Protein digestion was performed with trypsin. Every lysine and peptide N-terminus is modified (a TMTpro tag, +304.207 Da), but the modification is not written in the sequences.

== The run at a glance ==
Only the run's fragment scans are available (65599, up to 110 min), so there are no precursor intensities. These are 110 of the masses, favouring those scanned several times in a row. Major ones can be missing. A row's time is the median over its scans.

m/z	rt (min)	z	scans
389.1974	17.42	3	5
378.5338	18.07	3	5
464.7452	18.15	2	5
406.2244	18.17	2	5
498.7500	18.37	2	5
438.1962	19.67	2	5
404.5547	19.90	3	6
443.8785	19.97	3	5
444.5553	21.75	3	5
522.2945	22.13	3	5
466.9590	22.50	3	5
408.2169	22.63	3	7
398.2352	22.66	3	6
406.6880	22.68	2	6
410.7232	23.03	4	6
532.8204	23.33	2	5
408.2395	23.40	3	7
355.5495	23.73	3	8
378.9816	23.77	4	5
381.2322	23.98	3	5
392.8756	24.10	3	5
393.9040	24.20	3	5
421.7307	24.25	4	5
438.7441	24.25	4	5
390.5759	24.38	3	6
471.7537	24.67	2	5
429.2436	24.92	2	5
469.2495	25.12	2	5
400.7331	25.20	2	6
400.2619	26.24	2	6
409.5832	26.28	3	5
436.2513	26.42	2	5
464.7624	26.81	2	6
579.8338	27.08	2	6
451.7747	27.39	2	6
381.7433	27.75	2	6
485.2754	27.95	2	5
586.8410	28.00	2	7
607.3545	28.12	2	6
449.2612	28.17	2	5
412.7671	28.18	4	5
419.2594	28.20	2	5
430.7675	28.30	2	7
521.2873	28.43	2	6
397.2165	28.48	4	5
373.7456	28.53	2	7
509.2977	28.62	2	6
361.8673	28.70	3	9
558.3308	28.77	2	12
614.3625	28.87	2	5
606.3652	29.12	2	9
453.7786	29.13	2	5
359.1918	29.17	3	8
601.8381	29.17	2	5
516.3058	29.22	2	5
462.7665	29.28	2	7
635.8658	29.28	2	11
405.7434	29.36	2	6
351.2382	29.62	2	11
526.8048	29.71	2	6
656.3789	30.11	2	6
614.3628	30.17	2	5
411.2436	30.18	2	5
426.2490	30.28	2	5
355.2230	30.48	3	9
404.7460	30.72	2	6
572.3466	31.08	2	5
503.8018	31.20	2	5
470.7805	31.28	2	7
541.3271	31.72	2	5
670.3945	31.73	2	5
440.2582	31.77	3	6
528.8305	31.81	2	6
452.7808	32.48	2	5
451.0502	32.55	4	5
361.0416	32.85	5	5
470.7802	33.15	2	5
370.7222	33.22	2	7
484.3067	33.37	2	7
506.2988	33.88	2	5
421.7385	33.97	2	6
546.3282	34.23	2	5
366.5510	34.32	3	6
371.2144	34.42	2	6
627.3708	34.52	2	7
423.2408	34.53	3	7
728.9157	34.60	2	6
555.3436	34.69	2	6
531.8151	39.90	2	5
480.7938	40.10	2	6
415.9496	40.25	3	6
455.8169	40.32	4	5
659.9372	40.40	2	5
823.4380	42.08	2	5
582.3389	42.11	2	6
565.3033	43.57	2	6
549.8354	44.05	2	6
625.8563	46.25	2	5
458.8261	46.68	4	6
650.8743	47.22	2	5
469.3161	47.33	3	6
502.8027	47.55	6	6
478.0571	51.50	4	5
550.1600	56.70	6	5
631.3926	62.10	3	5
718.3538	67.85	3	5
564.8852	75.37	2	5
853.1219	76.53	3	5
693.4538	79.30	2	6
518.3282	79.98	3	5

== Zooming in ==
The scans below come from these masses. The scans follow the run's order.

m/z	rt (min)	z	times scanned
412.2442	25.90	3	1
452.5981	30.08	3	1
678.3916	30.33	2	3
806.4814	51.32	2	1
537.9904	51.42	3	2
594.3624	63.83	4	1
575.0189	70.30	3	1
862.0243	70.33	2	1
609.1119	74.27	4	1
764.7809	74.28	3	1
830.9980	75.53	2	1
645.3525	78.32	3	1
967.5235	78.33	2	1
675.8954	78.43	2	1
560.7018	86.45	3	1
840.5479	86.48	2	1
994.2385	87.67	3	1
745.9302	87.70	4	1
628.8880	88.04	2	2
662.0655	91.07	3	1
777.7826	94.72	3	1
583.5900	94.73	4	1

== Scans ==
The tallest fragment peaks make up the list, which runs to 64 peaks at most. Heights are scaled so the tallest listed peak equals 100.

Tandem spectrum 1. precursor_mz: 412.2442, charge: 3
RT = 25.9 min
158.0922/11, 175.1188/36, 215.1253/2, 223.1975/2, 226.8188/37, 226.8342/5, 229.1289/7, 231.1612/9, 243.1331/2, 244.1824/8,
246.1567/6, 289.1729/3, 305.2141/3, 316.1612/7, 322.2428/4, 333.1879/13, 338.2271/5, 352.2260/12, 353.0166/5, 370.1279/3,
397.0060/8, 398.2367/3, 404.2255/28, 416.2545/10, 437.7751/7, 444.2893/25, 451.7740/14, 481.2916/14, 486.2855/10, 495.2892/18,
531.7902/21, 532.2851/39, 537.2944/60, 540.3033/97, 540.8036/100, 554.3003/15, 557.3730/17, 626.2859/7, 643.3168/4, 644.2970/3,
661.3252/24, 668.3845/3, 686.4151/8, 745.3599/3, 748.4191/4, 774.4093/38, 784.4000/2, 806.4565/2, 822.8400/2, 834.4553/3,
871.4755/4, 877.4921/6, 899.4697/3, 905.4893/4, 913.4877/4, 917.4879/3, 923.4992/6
Annotated peaks: {"y5": 532.2851, "y7": 774.4093, "y1": 175.1188, "y4": 404.2255, "y6": 661.3252, "b6++": 495.2892, "b2-NH3": 557.3730, "b5++": 451.7740, "y3": 333.1879, "b3++": 352.2260, "y1-NH3": 158.0922, "b6-H2O++": 486.2855, "b4++": 416.2545, "b1++": 231.1612, "b3-NH3": 686.4151, "y2-NH3": 229.1289, "y3-NH3": 316.1612, "y2": 246.1567, "y6-H2O": 643.3168, "tag ion": 305.2141, "y6-NH3": 644.2970}
Matches:
  RIEQASAR | 99%

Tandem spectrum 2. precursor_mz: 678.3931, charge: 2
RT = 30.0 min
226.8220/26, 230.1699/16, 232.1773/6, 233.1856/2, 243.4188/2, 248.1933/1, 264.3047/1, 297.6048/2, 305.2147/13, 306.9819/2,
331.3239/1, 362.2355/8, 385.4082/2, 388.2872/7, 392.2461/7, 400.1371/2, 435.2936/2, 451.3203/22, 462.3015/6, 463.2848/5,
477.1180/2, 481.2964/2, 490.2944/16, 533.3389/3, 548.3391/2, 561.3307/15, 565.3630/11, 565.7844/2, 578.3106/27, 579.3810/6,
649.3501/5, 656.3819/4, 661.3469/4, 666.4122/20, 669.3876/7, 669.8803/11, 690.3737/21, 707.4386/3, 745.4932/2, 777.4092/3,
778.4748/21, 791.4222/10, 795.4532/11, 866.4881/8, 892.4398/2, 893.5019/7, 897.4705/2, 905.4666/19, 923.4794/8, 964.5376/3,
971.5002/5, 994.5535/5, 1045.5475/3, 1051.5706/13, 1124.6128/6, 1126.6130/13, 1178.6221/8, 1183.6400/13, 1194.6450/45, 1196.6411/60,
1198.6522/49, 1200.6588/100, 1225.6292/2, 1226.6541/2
Annotated peaks: {"y1": 451.3203, "b4": 690.3737, "y3": 666.4122, "b6": 905.4666, "b2": 490.2944, "b3": 561.3307, "tag ion": 305.2147, "y2": 565.3630, "precursor-NH3++": 669.8803, "y4": 795.4532, "b5": 791.4222, "y5": 866.4881, "b1": 362.2355, "precursor-H2O++": 669.3876, "a2": 462.3015, "y6": 994.5535, "a3": 533.3389, "y2-NH3": 548.3391}
Matches:
  GQAETNK | 99%

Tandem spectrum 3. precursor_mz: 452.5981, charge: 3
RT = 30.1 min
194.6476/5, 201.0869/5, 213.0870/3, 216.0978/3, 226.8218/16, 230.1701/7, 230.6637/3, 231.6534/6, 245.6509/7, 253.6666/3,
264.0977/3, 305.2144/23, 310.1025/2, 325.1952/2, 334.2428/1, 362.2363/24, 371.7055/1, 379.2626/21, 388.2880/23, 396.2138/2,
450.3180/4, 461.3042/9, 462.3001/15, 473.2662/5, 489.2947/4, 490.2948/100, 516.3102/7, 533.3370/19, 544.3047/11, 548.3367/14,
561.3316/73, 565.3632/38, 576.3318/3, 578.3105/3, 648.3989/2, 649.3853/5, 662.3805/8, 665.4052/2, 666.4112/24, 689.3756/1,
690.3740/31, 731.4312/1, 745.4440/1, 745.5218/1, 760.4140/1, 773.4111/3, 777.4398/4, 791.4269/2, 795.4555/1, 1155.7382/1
The same neutral mass as scan 2, in a different charge state and at about the same time. Shared peaks include that scan's b1, b2, b3, b4, b5, y2, y3 and y4.
Annotated peaks: {"b2": 490.2948, "b3": 561.3316, "y2": 565.3632, "b4": 690.3740, "b1": 362.2363, "y3": 666.4112, "tag ion": 305.2144, "a3": 533.3370, "a2": 462.3001, "y2-NH3": 548.3367, "b3-NH3": 544.3047, "a4": 662.3805, "y3-NH3": 649.3853, "b2-NH3": 473.2662, "int AE": 201.0869, "y4-H2O": 777.4398, "b5-H2O": 773.4111, "int TN": 216.0978, "b5": 791.4269, "y3-H2O": 648.3989, "y3-NH3++": 325.1952, "y4": 795.4555, "a1": 334.2428}
Matches:
  GQAETNK | 99%

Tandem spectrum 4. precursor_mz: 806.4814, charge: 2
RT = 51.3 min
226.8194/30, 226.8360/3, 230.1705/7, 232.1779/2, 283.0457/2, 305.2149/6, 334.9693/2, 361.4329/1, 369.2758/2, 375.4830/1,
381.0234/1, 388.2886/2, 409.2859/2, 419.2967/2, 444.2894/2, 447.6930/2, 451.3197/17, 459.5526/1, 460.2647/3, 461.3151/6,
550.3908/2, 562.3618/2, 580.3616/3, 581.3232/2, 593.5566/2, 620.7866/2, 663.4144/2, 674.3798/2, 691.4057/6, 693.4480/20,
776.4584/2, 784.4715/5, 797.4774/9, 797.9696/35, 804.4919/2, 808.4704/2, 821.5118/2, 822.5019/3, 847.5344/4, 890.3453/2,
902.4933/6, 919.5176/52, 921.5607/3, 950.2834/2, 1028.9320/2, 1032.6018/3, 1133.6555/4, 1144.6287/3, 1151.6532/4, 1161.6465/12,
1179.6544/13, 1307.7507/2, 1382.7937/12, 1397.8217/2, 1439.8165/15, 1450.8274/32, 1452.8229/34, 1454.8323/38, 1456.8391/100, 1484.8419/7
Annotated peaks: {"b5": 919.5176, "precursor-NH3++": 797.9696, "y3": 693.4480, "y1": 451.3197, "b7": 1161.6465, "precursor-H2O++": 797.4774, "b1": 461.3151, "b5-NH3": 902.4933, "tag ion": 305.2149, "b3": 691.4057, "a7": 1133.6555, "y7": 1151.6532, "y2": 580.3616, "y5": 921.5607, "b6": 1032.6018, "b5++": 460.2647, "b7-NH3": 1144.6287, "y4": 808.4704, "b7++": 581.3232, "b4": 804.4919, "b3-NH3": 674.3798, "b2": 562.3618, "a3": 663.4144}
Matches:
  RTELDIEK | 99%

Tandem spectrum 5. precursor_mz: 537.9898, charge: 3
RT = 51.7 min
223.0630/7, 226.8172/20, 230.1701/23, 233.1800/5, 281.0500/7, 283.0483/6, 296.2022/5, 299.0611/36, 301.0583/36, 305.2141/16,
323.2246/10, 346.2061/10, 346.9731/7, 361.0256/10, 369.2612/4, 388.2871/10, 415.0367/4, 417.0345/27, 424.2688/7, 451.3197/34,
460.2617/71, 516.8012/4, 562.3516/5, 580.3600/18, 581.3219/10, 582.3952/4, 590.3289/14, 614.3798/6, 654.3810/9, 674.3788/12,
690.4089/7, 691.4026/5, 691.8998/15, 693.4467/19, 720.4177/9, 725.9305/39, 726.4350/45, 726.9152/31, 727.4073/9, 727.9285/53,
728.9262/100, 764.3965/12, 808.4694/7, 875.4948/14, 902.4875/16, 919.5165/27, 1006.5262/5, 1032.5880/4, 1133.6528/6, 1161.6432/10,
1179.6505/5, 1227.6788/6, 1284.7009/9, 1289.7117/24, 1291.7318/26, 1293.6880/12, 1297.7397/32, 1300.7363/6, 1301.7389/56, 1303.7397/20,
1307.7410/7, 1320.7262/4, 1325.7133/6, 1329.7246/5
The same neutral mass as scan 4, in a different charge state and at about the same time. Shared peaks include scan 4's b5++, b6, b7, b7++, y1, y2, y3 and y4.
Annotated peaks: {"b5++": 460.2617, "y1": 451.3197, "b5": 919.5165, "y3": 693.4467, "y2": 580.3600, "b5-NH3": 902.4875, "tag ion": 305.2141, "b3-NH3": 674.3788, "b7++": 581.3219, "b7": 1161.6432, "b3++": 346.2061, "y4": 808.4694, "a7": 1133.6528, "y2-H2O": 562.3516, "b3": 691.4026, "b6++": 516.8012, "b6": 1032.5880}
Matches:
  RTELDIEK | 98%

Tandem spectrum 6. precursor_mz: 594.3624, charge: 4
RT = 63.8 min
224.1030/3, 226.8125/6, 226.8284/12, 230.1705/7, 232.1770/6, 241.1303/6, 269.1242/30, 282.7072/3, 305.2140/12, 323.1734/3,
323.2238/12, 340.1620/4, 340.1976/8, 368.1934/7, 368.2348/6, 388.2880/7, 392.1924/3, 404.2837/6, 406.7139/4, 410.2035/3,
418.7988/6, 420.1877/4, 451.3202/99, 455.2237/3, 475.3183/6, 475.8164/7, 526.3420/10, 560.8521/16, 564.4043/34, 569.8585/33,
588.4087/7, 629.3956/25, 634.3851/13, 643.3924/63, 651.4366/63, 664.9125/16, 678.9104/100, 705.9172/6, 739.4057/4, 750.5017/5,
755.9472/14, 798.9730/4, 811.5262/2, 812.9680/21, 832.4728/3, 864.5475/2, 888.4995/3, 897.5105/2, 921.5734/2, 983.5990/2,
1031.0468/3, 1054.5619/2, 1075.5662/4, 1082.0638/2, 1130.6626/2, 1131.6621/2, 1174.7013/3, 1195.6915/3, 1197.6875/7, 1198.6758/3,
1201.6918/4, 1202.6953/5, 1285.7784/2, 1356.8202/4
Annotated peaks: {"b7++": 678.9104, "y1": 451.3202, "b6++": 643.3924, "y3": 651.4366, "y2": 564.4043, "b5++": 569.8585, "int PGN": 269.1242, "b10++": 812.9680, "b5-H2O++": 560.8521, "b9++": 755.9472, "b6-H2O++": 634.3851, "tag ion": 305.2140, "b4++": 526.3420, "int PGNV": 368.1934, "b3++": 475.8164, "b2++": 418.7988, "b1": 404.2837, "y4": 750.5017, "b7": 1356.8202, "int APGN": 340.1620, "int PGNVS": 455.2237, "y2++": 282.7072, "b6": 1285.7784, "y6": 921.5734, "b12-NH3++": 897.5105, "y5": 864.5475}
Matches:
  VKNTSFAPGNVSIK | 99%

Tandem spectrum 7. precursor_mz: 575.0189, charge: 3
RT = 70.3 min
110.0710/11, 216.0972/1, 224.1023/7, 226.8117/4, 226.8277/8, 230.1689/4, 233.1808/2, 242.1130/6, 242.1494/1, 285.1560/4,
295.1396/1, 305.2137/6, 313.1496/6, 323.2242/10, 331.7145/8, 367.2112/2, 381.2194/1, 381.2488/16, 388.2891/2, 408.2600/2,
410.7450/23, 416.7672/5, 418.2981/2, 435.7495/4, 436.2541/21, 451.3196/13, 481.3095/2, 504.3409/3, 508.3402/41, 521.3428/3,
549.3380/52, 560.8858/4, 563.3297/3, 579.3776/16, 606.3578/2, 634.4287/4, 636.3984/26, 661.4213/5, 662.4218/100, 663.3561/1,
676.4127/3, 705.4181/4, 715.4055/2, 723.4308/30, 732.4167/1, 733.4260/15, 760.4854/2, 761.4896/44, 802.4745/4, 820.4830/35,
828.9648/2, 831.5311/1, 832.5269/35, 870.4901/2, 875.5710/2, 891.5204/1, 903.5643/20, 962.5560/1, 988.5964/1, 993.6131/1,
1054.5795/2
Annotated peaks: {"b3": 662.4218, "b2": 549.3380, "b4": 761.4896, "y2": 508.3402, "y6": 820.4830, "b5": 832.5269, "y5": 723.4308, "y4": 636.3984, "y6++": 410.7450, "b1": 436.2541, "b6": 903.5643, "y3": 579.3776, "y1": 451.3196, "int PSG-H2O": 224.1023, "int PSG": 242.1130, "tag ion": 305.2137, "int APSG": 313.1496, "y6-H2O": 802.4745, "a3": 634.4287, "y5-H2O": 705.4181, "a2": 521.3428, "a1": 408.2600, "a6": 875.5710, "int SGA": 216.0972, "y7": 891.5204, "int VAA": 242.1494, "y8": 962.5560}
Matches:
  MIIVAAPSGAGK | 99%

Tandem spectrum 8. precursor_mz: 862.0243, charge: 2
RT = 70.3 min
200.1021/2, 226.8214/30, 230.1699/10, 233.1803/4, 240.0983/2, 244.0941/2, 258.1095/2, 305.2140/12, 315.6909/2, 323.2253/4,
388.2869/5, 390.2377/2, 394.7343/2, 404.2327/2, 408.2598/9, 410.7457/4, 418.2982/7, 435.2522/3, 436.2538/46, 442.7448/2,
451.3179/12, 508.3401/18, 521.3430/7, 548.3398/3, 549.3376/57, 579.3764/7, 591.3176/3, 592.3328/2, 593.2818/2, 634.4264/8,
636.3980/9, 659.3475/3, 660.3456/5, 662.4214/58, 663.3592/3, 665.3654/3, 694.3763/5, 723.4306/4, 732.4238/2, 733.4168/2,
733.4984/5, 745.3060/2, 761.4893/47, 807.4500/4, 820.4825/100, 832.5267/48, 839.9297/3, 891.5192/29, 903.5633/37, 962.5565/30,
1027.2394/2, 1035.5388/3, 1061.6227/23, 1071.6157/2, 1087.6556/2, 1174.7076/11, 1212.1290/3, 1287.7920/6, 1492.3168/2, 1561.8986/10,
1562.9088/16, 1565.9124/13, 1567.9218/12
The same neutral mass as scan 7, in a different charge state and at about the same time. Shared peaks include that scan's y2, y3, y4, y5, y6, y6++, y7 and y8.
Annotated peaks: {"y6": 820.4825, "b3": 662.4214, "b2": 549.3376, "b5": 832.5267, "b4": 761.4893, "b1": 436.2538, "b6": 903.5633, "y8": 962.5565, "y7": 891.5192, "y9": 1061.6227, "y2": 508.3401, "y1": 451.3179, "tag ion": 305.2140, "y10": 1174.7076, "y4": 636.3980, "a1": 408.2598, "a3": 634.4264, "y3": 579.3764, "a2": 521.3430, "y11": 1287.7920, "a4": 733.4984, "y5": 723.4306, "y6++": 410.7457, "b8": 1087.6556}
Matches:
  MIIVAAPSGAGK | 99%

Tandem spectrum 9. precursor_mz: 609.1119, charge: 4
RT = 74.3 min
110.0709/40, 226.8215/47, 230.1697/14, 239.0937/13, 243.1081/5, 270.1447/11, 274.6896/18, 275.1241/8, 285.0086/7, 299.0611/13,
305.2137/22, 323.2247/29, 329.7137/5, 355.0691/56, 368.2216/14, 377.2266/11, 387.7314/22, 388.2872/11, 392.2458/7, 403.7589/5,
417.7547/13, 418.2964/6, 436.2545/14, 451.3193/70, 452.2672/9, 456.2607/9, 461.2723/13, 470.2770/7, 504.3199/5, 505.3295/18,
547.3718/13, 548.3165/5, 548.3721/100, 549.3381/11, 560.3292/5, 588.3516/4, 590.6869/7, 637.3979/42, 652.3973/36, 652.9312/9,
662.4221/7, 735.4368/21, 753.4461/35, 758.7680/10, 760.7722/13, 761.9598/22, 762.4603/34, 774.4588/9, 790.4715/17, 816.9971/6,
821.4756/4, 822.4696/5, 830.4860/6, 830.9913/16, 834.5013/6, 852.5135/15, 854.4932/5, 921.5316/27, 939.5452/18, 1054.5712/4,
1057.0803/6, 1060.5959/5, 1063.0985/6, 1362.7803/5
Annotated peaks: {"y1": 451.3193, "b6": 921.5316, "tag ion": 305.2137, "b2": 505.3295, "y6-NH3++": 662.4221, "b1": 392.2458, "b5": 834.5013, "b10": 1362.7803}
Matches:
  SISEISDGRLKGMK | 40%
  anything else | 60%
Likely interfering peptide: SLFTVSVGGQPK (3+, m/z 610.03): y2 548.3721, b3 652.3973, b4 753.4461, b5 852.5135, b6 939.5452

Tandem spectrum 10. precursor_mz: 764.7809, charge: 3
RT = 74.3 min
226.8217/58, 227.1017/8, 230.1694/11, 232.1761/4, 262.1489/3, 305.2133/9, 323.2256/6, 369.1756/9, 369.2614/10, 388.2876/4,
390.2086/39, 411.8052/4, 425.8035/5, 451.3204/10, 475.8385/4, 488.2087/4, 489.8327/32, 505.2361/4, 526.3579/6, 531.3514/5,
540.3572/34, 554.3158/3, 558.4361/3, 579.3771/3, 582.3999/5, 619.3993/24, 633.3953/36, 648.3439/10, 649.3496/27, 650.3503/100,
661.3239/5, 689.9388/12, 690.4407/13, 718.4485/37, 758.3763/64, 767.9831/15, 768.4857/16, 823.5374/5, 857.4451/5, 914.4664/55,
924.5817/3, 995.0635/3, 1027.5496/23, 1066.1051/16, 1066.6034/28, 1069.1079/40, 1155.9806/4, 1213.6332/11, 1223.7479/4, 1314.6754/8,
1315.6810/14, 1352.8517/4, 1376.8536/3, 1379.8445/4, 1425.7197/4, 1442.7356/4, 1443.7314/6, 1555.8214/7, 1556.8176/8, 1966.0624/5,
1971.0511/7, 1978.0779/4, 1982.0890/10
Annotated peaks: {"y7": 758.3763, "y9": 914.4664, "y3": 390.2086, "b7++": 718.4485, "b5++": 633.3953, "b4++": 540.3572, "b3++": 489.8327, "y10": 1027.5496, "b8++ 13C": 768.4857, "b8++": 767.9831, "b6++ 13C": 690.4407, "b6++": 689.9388, "y11": 1213.6332, "b1++": 369.2614, "int PGVD": 369.1756, "tag ion": 305.2133, "y12": 1314.6754, "y14 13C": 1556.8176, "y14": 1555.8214, "y13 13C": 1443.7314, "b2++": 425.8035, "y8": 857.4451, "y6": 661.3239, "b4-H2O++": 531.3514, "y4-NH3": 488.2087, "y4": 505.2361, "y13-NH3": 1425.7197, "y13": 1442.7356, "y2": 262.1489}
Matches:
  KLQTWIGVPGVDQSR | 99%

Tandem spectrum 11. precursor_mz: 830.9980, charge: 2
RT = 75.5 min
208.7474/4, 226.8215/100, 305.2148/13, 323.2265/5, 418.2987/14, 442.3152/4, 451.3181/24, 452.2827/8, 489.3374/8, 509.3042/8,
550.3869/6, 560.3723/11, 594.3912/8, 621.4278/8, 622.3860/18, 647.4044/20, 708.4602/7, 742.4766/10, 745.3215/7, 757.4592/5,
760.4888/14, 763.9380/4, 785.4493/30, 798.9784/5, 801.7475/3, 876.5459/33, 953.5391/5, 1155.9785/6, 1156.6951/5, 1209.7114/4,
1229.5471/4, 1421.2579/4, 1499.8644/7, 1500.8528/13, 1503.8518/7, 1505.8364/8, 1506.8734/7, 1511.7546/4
Annotated peaks: {"y6": 876.5459, "b4": 785.4493, "y1": 451.3181, "b3": 622.3860, "tag ion": 305.2148, "b1": 452.2827, "b2": 509.3042, "y3": 621.4278, "a3": 594.3912, "y4": 708.4602, "y2": 550.3869, "a4": 757.4592, "b6": 953.5391, "y9": 1209.7114}
Matches:
  FGLYPASAVK | 99%

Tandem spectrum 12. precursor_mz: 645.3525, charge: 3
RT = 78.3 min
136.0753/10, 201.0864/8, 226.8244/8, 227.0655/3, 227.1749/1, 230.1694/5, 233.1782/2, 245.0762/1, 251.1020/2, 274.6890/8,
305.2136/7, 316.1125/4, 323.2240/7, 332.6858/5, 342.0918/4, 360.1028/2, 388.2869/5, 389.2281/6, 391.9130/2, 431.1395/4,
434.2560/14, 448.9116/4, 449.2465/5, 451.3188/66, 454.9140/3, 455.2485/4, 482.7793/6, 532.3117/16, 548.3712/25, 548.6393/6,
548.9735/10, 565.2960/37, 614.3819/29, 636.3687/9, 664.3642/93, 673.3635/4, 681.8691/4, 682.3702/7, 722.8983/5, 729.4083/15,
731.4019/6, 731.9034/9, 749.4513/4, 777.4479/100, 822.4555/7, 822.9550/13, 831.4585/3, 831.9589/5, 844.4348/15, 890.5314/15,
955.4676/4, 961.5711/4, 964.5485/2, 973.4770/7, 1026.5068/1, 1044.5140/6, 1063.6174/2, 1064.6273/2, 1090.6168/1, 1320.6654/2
Annotated peaks: {"b4": 777.4479, "b3": 664.3642, "y1": 451.3188, "b2": 565.2960, "y2": 614.3819, "y4": 844.4348, "b5": 890.5314, "y3": 729.4083, "b1": 434.2560, "Imm-Y": 136.0753, "a3": 636.3687, "int AE": 201.0864, "tag ion": 305.2136, "y5": 973.4770, "y6": 1044.5140, "y5-H2O": 955.4676, "a4": 749.4513, "int EDD-H2O": 342.0918, "int AEDD": 431.1395, "b6": 961.5711, "int AED": 316.1125, "int ED-H2O": 227.0655, "int EDD": 360.1028, "b9": 1320.6654, "int ED": 245.0762, "int LL": 227.1749, "y6-H2O": 1026.5068, "b7": 1090.6168}
Matches:
  EMVLLAEDDYK | 99%

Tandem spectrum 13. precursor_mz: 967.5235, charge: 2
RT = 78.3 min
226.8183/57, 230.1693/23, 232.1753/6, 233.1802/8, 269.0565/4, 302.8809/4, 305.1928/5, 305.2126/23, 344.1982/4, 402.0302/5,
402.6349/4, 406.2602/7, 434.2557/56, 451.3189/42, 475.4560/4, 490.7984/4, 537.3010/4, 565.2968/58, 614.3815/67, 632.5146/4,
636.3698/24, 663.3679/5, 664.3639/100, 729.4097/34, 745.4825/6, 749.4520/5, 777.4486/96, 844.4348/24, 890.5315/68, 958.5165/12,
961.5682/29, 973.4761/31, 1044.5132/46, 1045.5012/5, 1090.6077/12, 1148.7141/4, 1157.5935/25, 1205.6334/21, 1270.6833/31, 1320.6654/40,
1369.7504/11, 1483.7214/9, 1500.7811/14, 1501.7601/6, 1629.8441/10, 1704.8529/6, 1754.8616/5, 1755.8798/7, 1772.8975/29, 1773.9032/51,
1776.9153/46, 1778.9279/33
The same neutral mass as scan 12, at another charge and at about the same time. Recurring here: scan 12's b7, b9, y1, y2, y3, y4, y5 and y6.
Annotated peaks: {"b3": 664.3639, "b4": 777.4486, "b5": 890.5315, "y2": 614.3815, "b2": 565.2968, "b1": 434.2557, "y6": 1044.5132, "y1": 451.3189, "b9": 1320.6654, "y3": 729.4097, "y8": 1270.6833, "y5": 973.4761, "b6": 961.5682, "y7": 1157.5935, "a3": 636.3698, "y4": 844.4348, "tag ion": 305.2126, "b8": 1205.6334, "y10": 1500.7811, "precursor-H2O++": 958.5165, "b7": 1090.6077, "y9": 1369.7504, "b10": 1483.7214, "a1": 406.2602, "a4": 749.4520, "int MVL": 344.1982, "a2": 537.3010}
Matches:
  EMVLLAEDDYK | 99%

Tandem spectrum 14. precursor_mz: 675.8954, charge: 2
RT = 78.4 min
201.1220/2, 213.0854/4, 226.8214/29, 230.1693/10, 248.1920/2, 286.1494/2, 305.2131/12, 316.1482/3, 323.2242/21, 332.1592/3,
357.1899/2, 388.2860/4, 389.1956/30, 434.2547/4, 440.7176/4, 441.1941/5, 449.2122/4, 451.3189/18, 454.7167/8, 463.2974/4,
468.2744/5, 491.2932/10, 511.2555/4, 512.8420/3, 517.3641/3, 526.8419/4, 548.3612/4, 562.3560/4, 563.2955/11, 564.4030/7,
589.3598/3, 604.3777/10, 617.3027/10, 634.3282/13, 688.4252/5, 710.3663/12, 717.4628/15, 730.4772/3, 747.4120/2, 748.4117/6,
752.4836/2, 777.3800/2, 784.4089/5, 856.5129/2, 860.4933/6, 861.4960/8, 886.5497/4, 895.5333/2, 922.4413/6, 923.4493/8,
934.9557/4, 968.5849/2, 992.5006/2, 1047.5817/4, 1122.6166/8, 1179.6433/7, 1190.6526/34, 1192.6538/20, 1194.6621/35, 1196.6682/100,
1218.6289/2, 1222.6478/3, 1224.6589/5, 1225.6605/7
Annotated peaks: {"b3": 717.4628, "y5": 634.3282, "tag ion": 305.2131, "b2": 604.3777, "y5-NH3": 617.3027, "b1": 491.2932, "y7": 860.4933, "a1": 463.2974, "y3-NH3": 449.2122, "y6": 747.4120, "y2-NH3": 286.1494}
Matches:
  WLLPAYQR | 90%

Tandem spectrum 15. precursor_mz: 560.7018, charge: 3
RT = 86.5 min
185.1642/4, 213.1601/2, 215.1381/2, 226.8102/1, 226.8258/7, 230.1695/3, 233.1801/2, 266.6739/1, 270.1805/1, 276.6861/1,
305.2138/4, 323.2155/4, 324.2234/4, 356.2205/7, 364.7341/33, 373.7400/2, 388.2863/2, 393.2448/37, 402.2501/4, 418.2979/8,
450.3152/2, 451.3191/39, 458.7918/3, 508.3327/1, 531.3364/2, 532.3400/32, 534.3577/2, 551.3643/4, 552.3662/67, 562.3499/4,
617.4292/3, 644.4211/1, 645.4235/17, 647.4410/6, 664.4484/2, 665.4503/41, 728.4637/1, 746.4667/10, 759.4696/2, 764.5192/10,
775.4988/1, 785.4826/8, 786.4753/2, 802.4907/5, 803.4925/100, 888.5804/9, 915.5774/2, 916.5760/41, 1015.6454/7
Annotated peaks: {"b5": 803.4925, "y2": 552.3662, "b6": 916.5760, "y3": 665.4503, "y1": 451.3191, "b2": 532.3400, "b3": 645.4235, "b4": 746.4667, "y4": 764.5192, "a6": 888.5804, "b5-H2O": 785.4826, "b1": 418.2979, "b7": 1015.6454, "y3-H2O": 647.4410, "tag ion": 305.2138, "y3-H2O++": 324.2234, "int LV-CO": 185.1642, "a3": 617.4292, "y2-H2O": 534.3577, "int LT": 215.1381, "int LV": 213.1601, "a5": 775.4988, "b4-H2O": 728.4637, "y2++": 276.6861, "int GLV": 270.1805}
Matches:
  LNLTGLVLTK | 99%

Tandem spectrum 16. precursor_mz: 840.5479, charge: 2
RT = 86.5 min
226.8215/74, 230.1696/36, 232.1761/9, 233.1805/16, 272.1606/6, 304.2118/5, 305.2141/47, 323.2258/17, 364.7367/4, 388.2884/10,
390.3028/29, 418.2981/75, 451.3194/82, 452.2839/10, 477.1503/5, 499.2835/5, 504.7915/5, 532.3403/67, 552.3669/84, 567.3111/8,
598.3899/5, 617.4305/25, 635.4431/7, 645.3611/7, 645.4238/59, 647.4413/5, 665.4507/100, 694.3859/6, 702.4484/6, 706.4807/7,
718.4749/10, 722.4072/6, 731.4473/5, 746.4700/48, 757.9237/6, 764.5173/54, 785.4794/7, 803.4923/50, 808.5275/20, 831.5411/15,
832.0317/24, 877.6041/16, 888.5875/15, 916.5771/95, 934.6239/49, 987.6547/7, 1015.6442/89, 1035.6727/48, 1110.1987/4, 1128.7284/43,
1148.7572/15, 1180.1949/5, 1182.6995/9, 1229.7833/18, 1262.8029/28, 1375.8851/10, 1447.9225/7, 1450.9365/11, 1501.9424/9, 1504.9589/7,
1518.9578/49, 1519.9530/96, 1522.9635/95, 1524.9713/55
Same neutral mass as scan 15, in a different charge state and at about the same time. The peaks in common include scan 15's b4, b5, b6, b7, y1, y2, y3 and y4.
Annotated peaks: {"y3": 665.4507, "b6": 916.5771, "b7": 1015.6442, "y2": 552.3669, "y1": 451.3194, "b1": 418.2981, "b2": 532.3403, "b3": 645.4238, "y4": 764.5173, "b5": 803.4923, "y6": 934.6239, "b4": 746.4700, "y7": 1035.6727, "tag ion": 305.2141, "b8": 1128.7284, "a1": 390.3028, "y9": 1262.8029, "a3": 617.4305, "precursor-NH3++": 832.0317, "b9": 1229.7833, "y5": 877.6041, "y8": 1148.7572, "a6": 888.5875, "precursor-H2O++": 831.5411, "a4": 718.4749, "b5-H2O": 785.4794, "a7": 987.6547, "int LTG": 272.1606, "y3-H2O": 647.4413}
Matches:
  LNLTGLVLTK | 99%

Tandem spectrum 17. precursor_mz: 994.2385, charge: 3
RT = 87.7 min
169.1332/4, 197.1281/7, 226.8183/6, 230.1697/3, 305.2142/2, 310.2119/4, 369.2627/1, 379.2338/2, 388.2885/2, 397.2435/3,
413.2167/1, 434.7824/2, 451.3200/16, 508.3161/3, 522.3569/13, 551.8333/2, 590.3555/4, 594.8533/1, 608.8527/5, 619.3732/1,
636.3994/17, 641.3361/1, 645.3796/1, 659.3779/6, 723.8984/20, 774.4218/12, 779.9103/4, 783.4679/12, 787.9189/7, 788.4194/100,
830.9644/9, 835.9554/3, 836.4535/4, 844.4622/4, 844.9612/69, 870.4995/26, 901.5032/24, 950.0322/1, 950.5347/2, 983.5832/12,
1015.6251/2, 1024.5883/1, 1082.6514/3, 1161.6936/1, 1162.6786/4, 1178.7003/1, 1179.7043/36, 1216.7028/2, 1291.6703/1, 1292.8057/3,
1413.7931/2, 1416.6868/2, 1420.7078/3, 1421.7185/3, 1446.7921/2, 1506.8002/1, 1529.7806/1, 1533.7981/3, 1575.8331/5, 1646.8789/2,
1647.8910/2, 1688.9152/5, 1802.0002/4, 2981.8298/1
Annotated peaks: {"b8++": 788.4194, "b9++": 844.9612, "y8": 1179.7043, "y5": 870.4995, "b10++": 901.5032, "b7++": 723.8984, "y3": 636.3994, "y1": 451.3200, "y2": 522.3569, "y4": 783.4679, "y6": 983.5832, "int PV": 197.1281, "b6++": 659.3779, "b5++": 608.8527, "b8": 1575.8331, "b9": 1688.9152, "b9-NH3++": 836.4535, "b10": 1802.0002, "b8-NH3++": 779.9103, "int LPV": 310.2119, "int PV-CO": 169.1332, "y8++": 590.3555, "y8-NH3": 1162.6786, "b3++": 508.3161, "b9-H2O++": 835.9554, "y7": 1082.6514, "int PVIS": 397.2435, "b4++": 551.8333, "b3": 1015.6251, "b11++ 13C": 950.5347, "tag ion": 305.2142, "b5": 1216.7028, "b2++": 434.7824, "b7": 1446.7921, "y8-H2O": 1161.6936, "y3-NH3": 619.3732, "b1++": 369.2627, "b11++": 950.0322}
Matches:
  KMFSNTEELLPVISFNAK | 99%

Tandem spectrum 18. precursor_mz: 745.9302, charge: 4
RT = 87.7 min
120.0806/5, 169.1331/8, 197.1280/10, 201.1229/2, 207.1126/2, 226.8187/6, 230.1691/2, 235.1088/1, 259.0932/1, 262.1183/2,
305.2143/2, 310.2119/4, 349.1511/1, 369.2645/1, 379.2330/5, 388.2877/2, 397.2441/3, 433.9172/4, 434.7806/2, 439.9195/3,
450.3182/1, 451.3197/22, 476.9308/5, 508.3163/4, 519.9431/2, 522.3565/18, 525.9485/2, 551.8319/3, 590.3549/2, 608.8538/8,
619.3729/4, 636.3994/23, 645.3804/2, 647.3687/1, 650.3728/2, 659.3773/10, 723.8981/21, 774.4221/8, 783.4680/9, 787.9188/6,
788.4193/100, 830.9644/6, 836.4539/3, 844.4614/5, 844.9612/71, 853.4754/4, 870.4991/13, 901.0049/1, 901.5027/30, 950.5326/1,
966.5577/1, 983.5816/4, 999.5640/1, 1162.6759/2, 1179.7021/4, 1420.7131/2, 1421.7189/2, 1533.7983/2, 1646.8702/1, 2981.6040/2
Same neutral mass as scan 17, at another charge and at about the same time. Shared peaks include that scan's y1, y2, y3, y4, y5, y6, y8 and y8++.
Annotated peaks: {"b8++": 788.4193, "b9++": 844.9612, "b10++": 901.5027, "y3": 636.3994, "y1": 451.3197, "b7++": 723.8981, "y2": 522.3565, "y5": 870.4991, "b6++": 659.3773, "int PV": 197.1280, "y4": 783.4680, "int PV-CO": 169.1331, "b5++": 608.8538, "Imm-F": 120.0806, "b3++": 508.3163, "y5-NH3": 853.4754, "y3-NH3": 619.3729, "y6": 983.5816, "y8": 1179.7021, "int LPV": 310.2119, "b9-NH3++": 836.4539, "b4++": 551.8319, "int PVIS": 397.2441, "int FS-CO": 207.1126, "b6-H2O++": 650.3728, "b2++": 434.7806, "y8++": 590.3549, "y8-NH3": 1162.6759, "tag ion": 305.2143, "int IS": 201.1229, "int FN": 262.1183, "b12++": 999.5640, "int FSN": 349.1511, "b1++": 369.2645, "y6-NH3": 966.5577, "int FS": 235.1088, "int EE": 259.0932}
Matches:
  KMFSNTEELLPVISFNAK | 99%

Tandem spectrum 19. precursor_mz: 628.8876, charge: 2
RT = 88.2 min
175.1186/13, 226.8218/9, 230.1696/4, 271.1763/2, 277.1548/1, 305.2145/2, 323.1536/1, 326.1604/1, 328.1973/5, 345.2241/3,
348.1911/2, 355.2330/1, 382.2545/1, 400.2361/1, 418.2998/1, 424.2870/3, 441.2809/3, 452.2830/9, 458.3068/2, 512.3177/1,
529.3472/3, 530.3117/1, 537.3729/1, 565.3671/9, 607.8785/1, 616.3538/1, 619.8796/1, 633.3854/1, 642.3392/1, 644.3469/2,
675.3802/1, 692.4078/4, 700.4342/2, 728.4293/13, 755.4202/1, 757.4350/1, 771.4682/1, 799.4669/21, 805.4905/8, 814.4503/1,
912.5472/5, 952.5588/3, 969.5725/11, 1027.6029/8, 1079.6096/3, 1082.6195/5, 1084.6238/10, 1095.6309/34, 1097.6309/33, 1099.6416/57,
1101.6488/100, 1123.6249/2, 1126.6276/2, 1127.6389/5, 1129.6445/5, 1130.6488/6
Annotated peaks: {"b4": 799.4669, "y1": 175.1186, "b3": 728.4293, "b6": 969.5725, "b2": 565.3671, "b1": 452.2830, "y7": 805.4905, "y3-NH3": 328.1973, "b5": 912.5472, "y6": 692.4078, "y5": 529.3472, "y4-NH3": 441.2809, "y3": 345.2241, "a1": 424.2870, "y4": 458.3068, "tag ion": 305.2145, "a3": 700.4342, "y2-NH3": 271.1763, "int LYA": 348.1911, "precursor-H2O++": 619.8796, "y5-NH3": 512.3177, "y6-NH3": 675.3802, "a2": 537.3729, "a4": 771.4682, "int ALGI": 355.2330}
Matches:
  FLYALGIR | 99%

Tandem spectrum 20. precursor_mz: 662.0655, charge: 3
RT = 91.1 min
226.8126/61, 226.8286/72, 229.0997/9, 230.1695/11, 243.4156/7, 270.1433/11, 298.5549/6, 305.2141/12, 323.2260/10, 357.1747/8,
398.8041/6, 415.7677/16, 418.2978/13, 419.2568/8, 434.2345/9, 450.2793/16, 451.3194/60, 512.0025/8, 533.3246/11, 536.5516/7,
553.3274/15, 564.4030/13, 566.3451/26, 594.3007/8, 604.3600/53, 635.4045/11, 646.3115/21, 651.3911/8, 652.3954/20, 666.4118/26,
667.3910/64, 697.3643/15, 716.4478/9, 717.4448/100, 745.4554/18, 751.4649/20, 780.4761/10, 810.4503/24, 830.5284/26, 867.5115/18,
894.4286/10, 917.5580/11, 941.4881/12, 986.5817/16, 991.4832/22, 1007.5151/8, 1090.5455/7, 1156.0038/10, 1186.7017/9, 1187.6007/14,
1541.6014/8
Annotated peaks: {"b4": 717.4448, "y3": 667.3910, "y1": 451.3194, "b3": 604.3600, "y2": 566.3451, "b5": 830.5284, "y5": 867.5115, "b7-H2O": 986.5817, "b1": 418.2978, "tag ion": 305.2141, "b6": 917.5580, "b2": 533.3246, "y4": 780.4761, "b9-H2O": 1186.7017}
Matches:
  IDAIISSLSITDK | 99%
Likely interfering peptide: LSFVPMITFPDATSR (3+, m/z 662.69): y4 434.2345, y6 646.3115, b3 652.3954, b4 751.4649, y8 894.4286, y9 1007.5151

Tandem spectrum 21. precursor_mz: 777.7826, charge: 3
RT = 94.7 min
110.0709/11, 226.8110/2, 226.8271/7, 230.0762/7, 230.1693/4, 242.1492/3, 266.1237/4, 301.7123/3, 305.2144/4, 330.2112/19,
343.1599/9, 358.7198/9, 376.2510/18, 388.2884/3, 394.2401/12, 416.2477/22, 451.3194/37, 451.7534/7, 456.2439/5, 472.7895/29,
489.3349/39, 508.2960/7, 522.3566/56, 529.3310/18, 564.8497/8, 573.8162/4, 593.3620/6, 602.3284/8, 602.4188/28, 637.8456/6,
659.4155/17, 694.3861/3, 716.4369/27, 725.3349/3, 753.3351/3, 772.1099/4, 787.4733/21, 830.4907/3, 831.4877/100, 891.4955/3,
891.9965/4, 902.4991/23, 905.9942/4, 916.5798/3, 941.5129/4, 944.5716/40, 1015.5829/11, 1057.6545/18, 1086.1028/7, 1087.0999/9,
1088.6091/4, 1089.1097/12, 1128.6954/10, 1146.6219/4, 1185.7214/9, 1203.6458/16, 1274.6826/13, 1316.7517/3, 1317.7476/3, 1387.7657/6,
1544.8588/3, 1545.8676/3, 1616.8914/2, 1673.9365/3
Annotated peaks: {"b5": 831.4877, "y2": 522.3566, "b6": 944.5716, "b2": 489.3349, "y1": 451.3194, "b3": 602.4188, "y4": 716.4369, "y6": 902.4991, "y5": 787.4733, "y3++": 330.2112, "b1": 376.2510, "b7": 1057.6545, "y3": 659.4155, "y9": 1203.6458, "y10": 1274.6826, "y5++": 394.2401, "y7": 1015.5829, "Imm-H": 110.0709, "b8": 1128.6954, "int IND": 343.1599, "b9": 1185.7214, "y4++": 358.7198, "y9++": 602.3284, "int ND": 230.0762, "y6++": 451.7534, "y7++": 508.2960, "y10++": 637.8456, "y11": 1387.7657, "int IIND": 456.2439, "int AGH": 266.1237, "precursor-NH3+++": 772.1099, "y8": 1146.6219, "y8++": 573.8162, "tag ion": 305.2144, "b12 13C": 1545.8676, "b10 13C": 1317.7476, "int LAG": 242.1492, "y11++": 694.3861, "b12": 1544.8588, "a6": 916.5798, "b10": 1316.7517}
Matches:
  AIINDILAGMLDAGHAK | 99%

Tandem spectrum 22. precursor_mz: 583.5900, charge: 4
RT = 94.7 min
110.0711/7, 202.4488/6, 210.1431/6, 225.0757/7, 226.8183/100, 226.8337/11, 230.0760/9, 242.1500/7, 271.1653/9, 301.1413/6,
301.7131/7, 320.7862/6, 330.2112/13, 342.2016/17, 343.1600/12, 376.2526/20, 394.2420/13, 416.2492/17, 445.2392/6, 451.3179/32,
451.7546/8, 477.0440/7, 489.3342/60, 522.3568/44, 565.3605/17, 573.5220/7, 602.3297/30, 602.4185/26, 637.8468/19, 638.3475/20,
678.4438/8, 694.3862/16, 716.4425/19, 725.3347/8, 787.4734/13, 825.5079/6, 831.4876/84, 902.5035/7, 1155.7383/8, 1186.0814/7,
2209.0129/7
Same neutral mass as scan 21, in a different charge state and at about the same time. Recurring here: that scan's y4, y5, y5++, y6, y6++, y9++, y10++ and y11++.
Annotated peaks: {"b5": 831.4876, "b2": 489.3342, "y2": 522.3568, "y1": 451.3179, "y9++": 602.3297, "b3": 602.4185, "b1": 376.2526, "y10++ 13C": 638.3475, "y10++": 637.8468, "y4": 716.4425, "int DIL": 342.2016, "y11++": 694.3862, "y5++": 394.2420, "y3++": 330.2112, "y5": 787.4734, "int IND": 343.1600, "int ND": 230.0760, "y6++": 451.7546, "int LAG": 242.1500, "y6": 902.5035, "Imm-H": 110.0711}
Matches:
  AIINDILAGMLDAGHAK | 99%

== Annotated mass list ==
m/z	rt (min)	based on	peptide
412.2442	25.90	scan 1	RIEQASAR
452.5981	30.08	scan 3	GQAETNK
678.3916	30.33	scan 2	GQAETNK
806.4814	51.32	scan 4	RTELDIEK
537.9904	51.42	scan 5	RTELDIEK
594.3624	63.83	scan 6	VKNTSFAPGNVSIK
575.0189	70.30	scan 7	MIIVAAPSGAGK
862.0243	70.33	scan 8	MIIVAAPSGAGK
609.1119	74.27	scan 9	SISEISDGRLKGMK (only a guess)
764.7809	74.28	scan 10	KLQTWIGVPGVDQSR
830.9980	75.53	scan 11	FGLYPASAVK
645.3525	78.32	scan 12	EMVLLAEDDYK
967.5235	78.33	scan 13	EMVLLAEDDYK
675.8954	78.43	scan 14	WLLPAYQR
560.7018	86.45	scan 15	LNLTGLVLTK
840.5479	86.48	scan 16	LNLTGLVLTK
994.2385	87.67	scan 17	KMFSNTEELLPVISFNAK
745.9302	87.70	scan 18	KMFSNTEELLPVISFNAK
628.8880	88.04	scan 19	FLYALGIR
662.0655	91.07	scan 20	IDAIISSLSITDK
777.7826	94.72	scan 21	AIINDILAGMLDAGHAK
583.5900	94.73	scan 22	AIINDILAGMLDAGHAK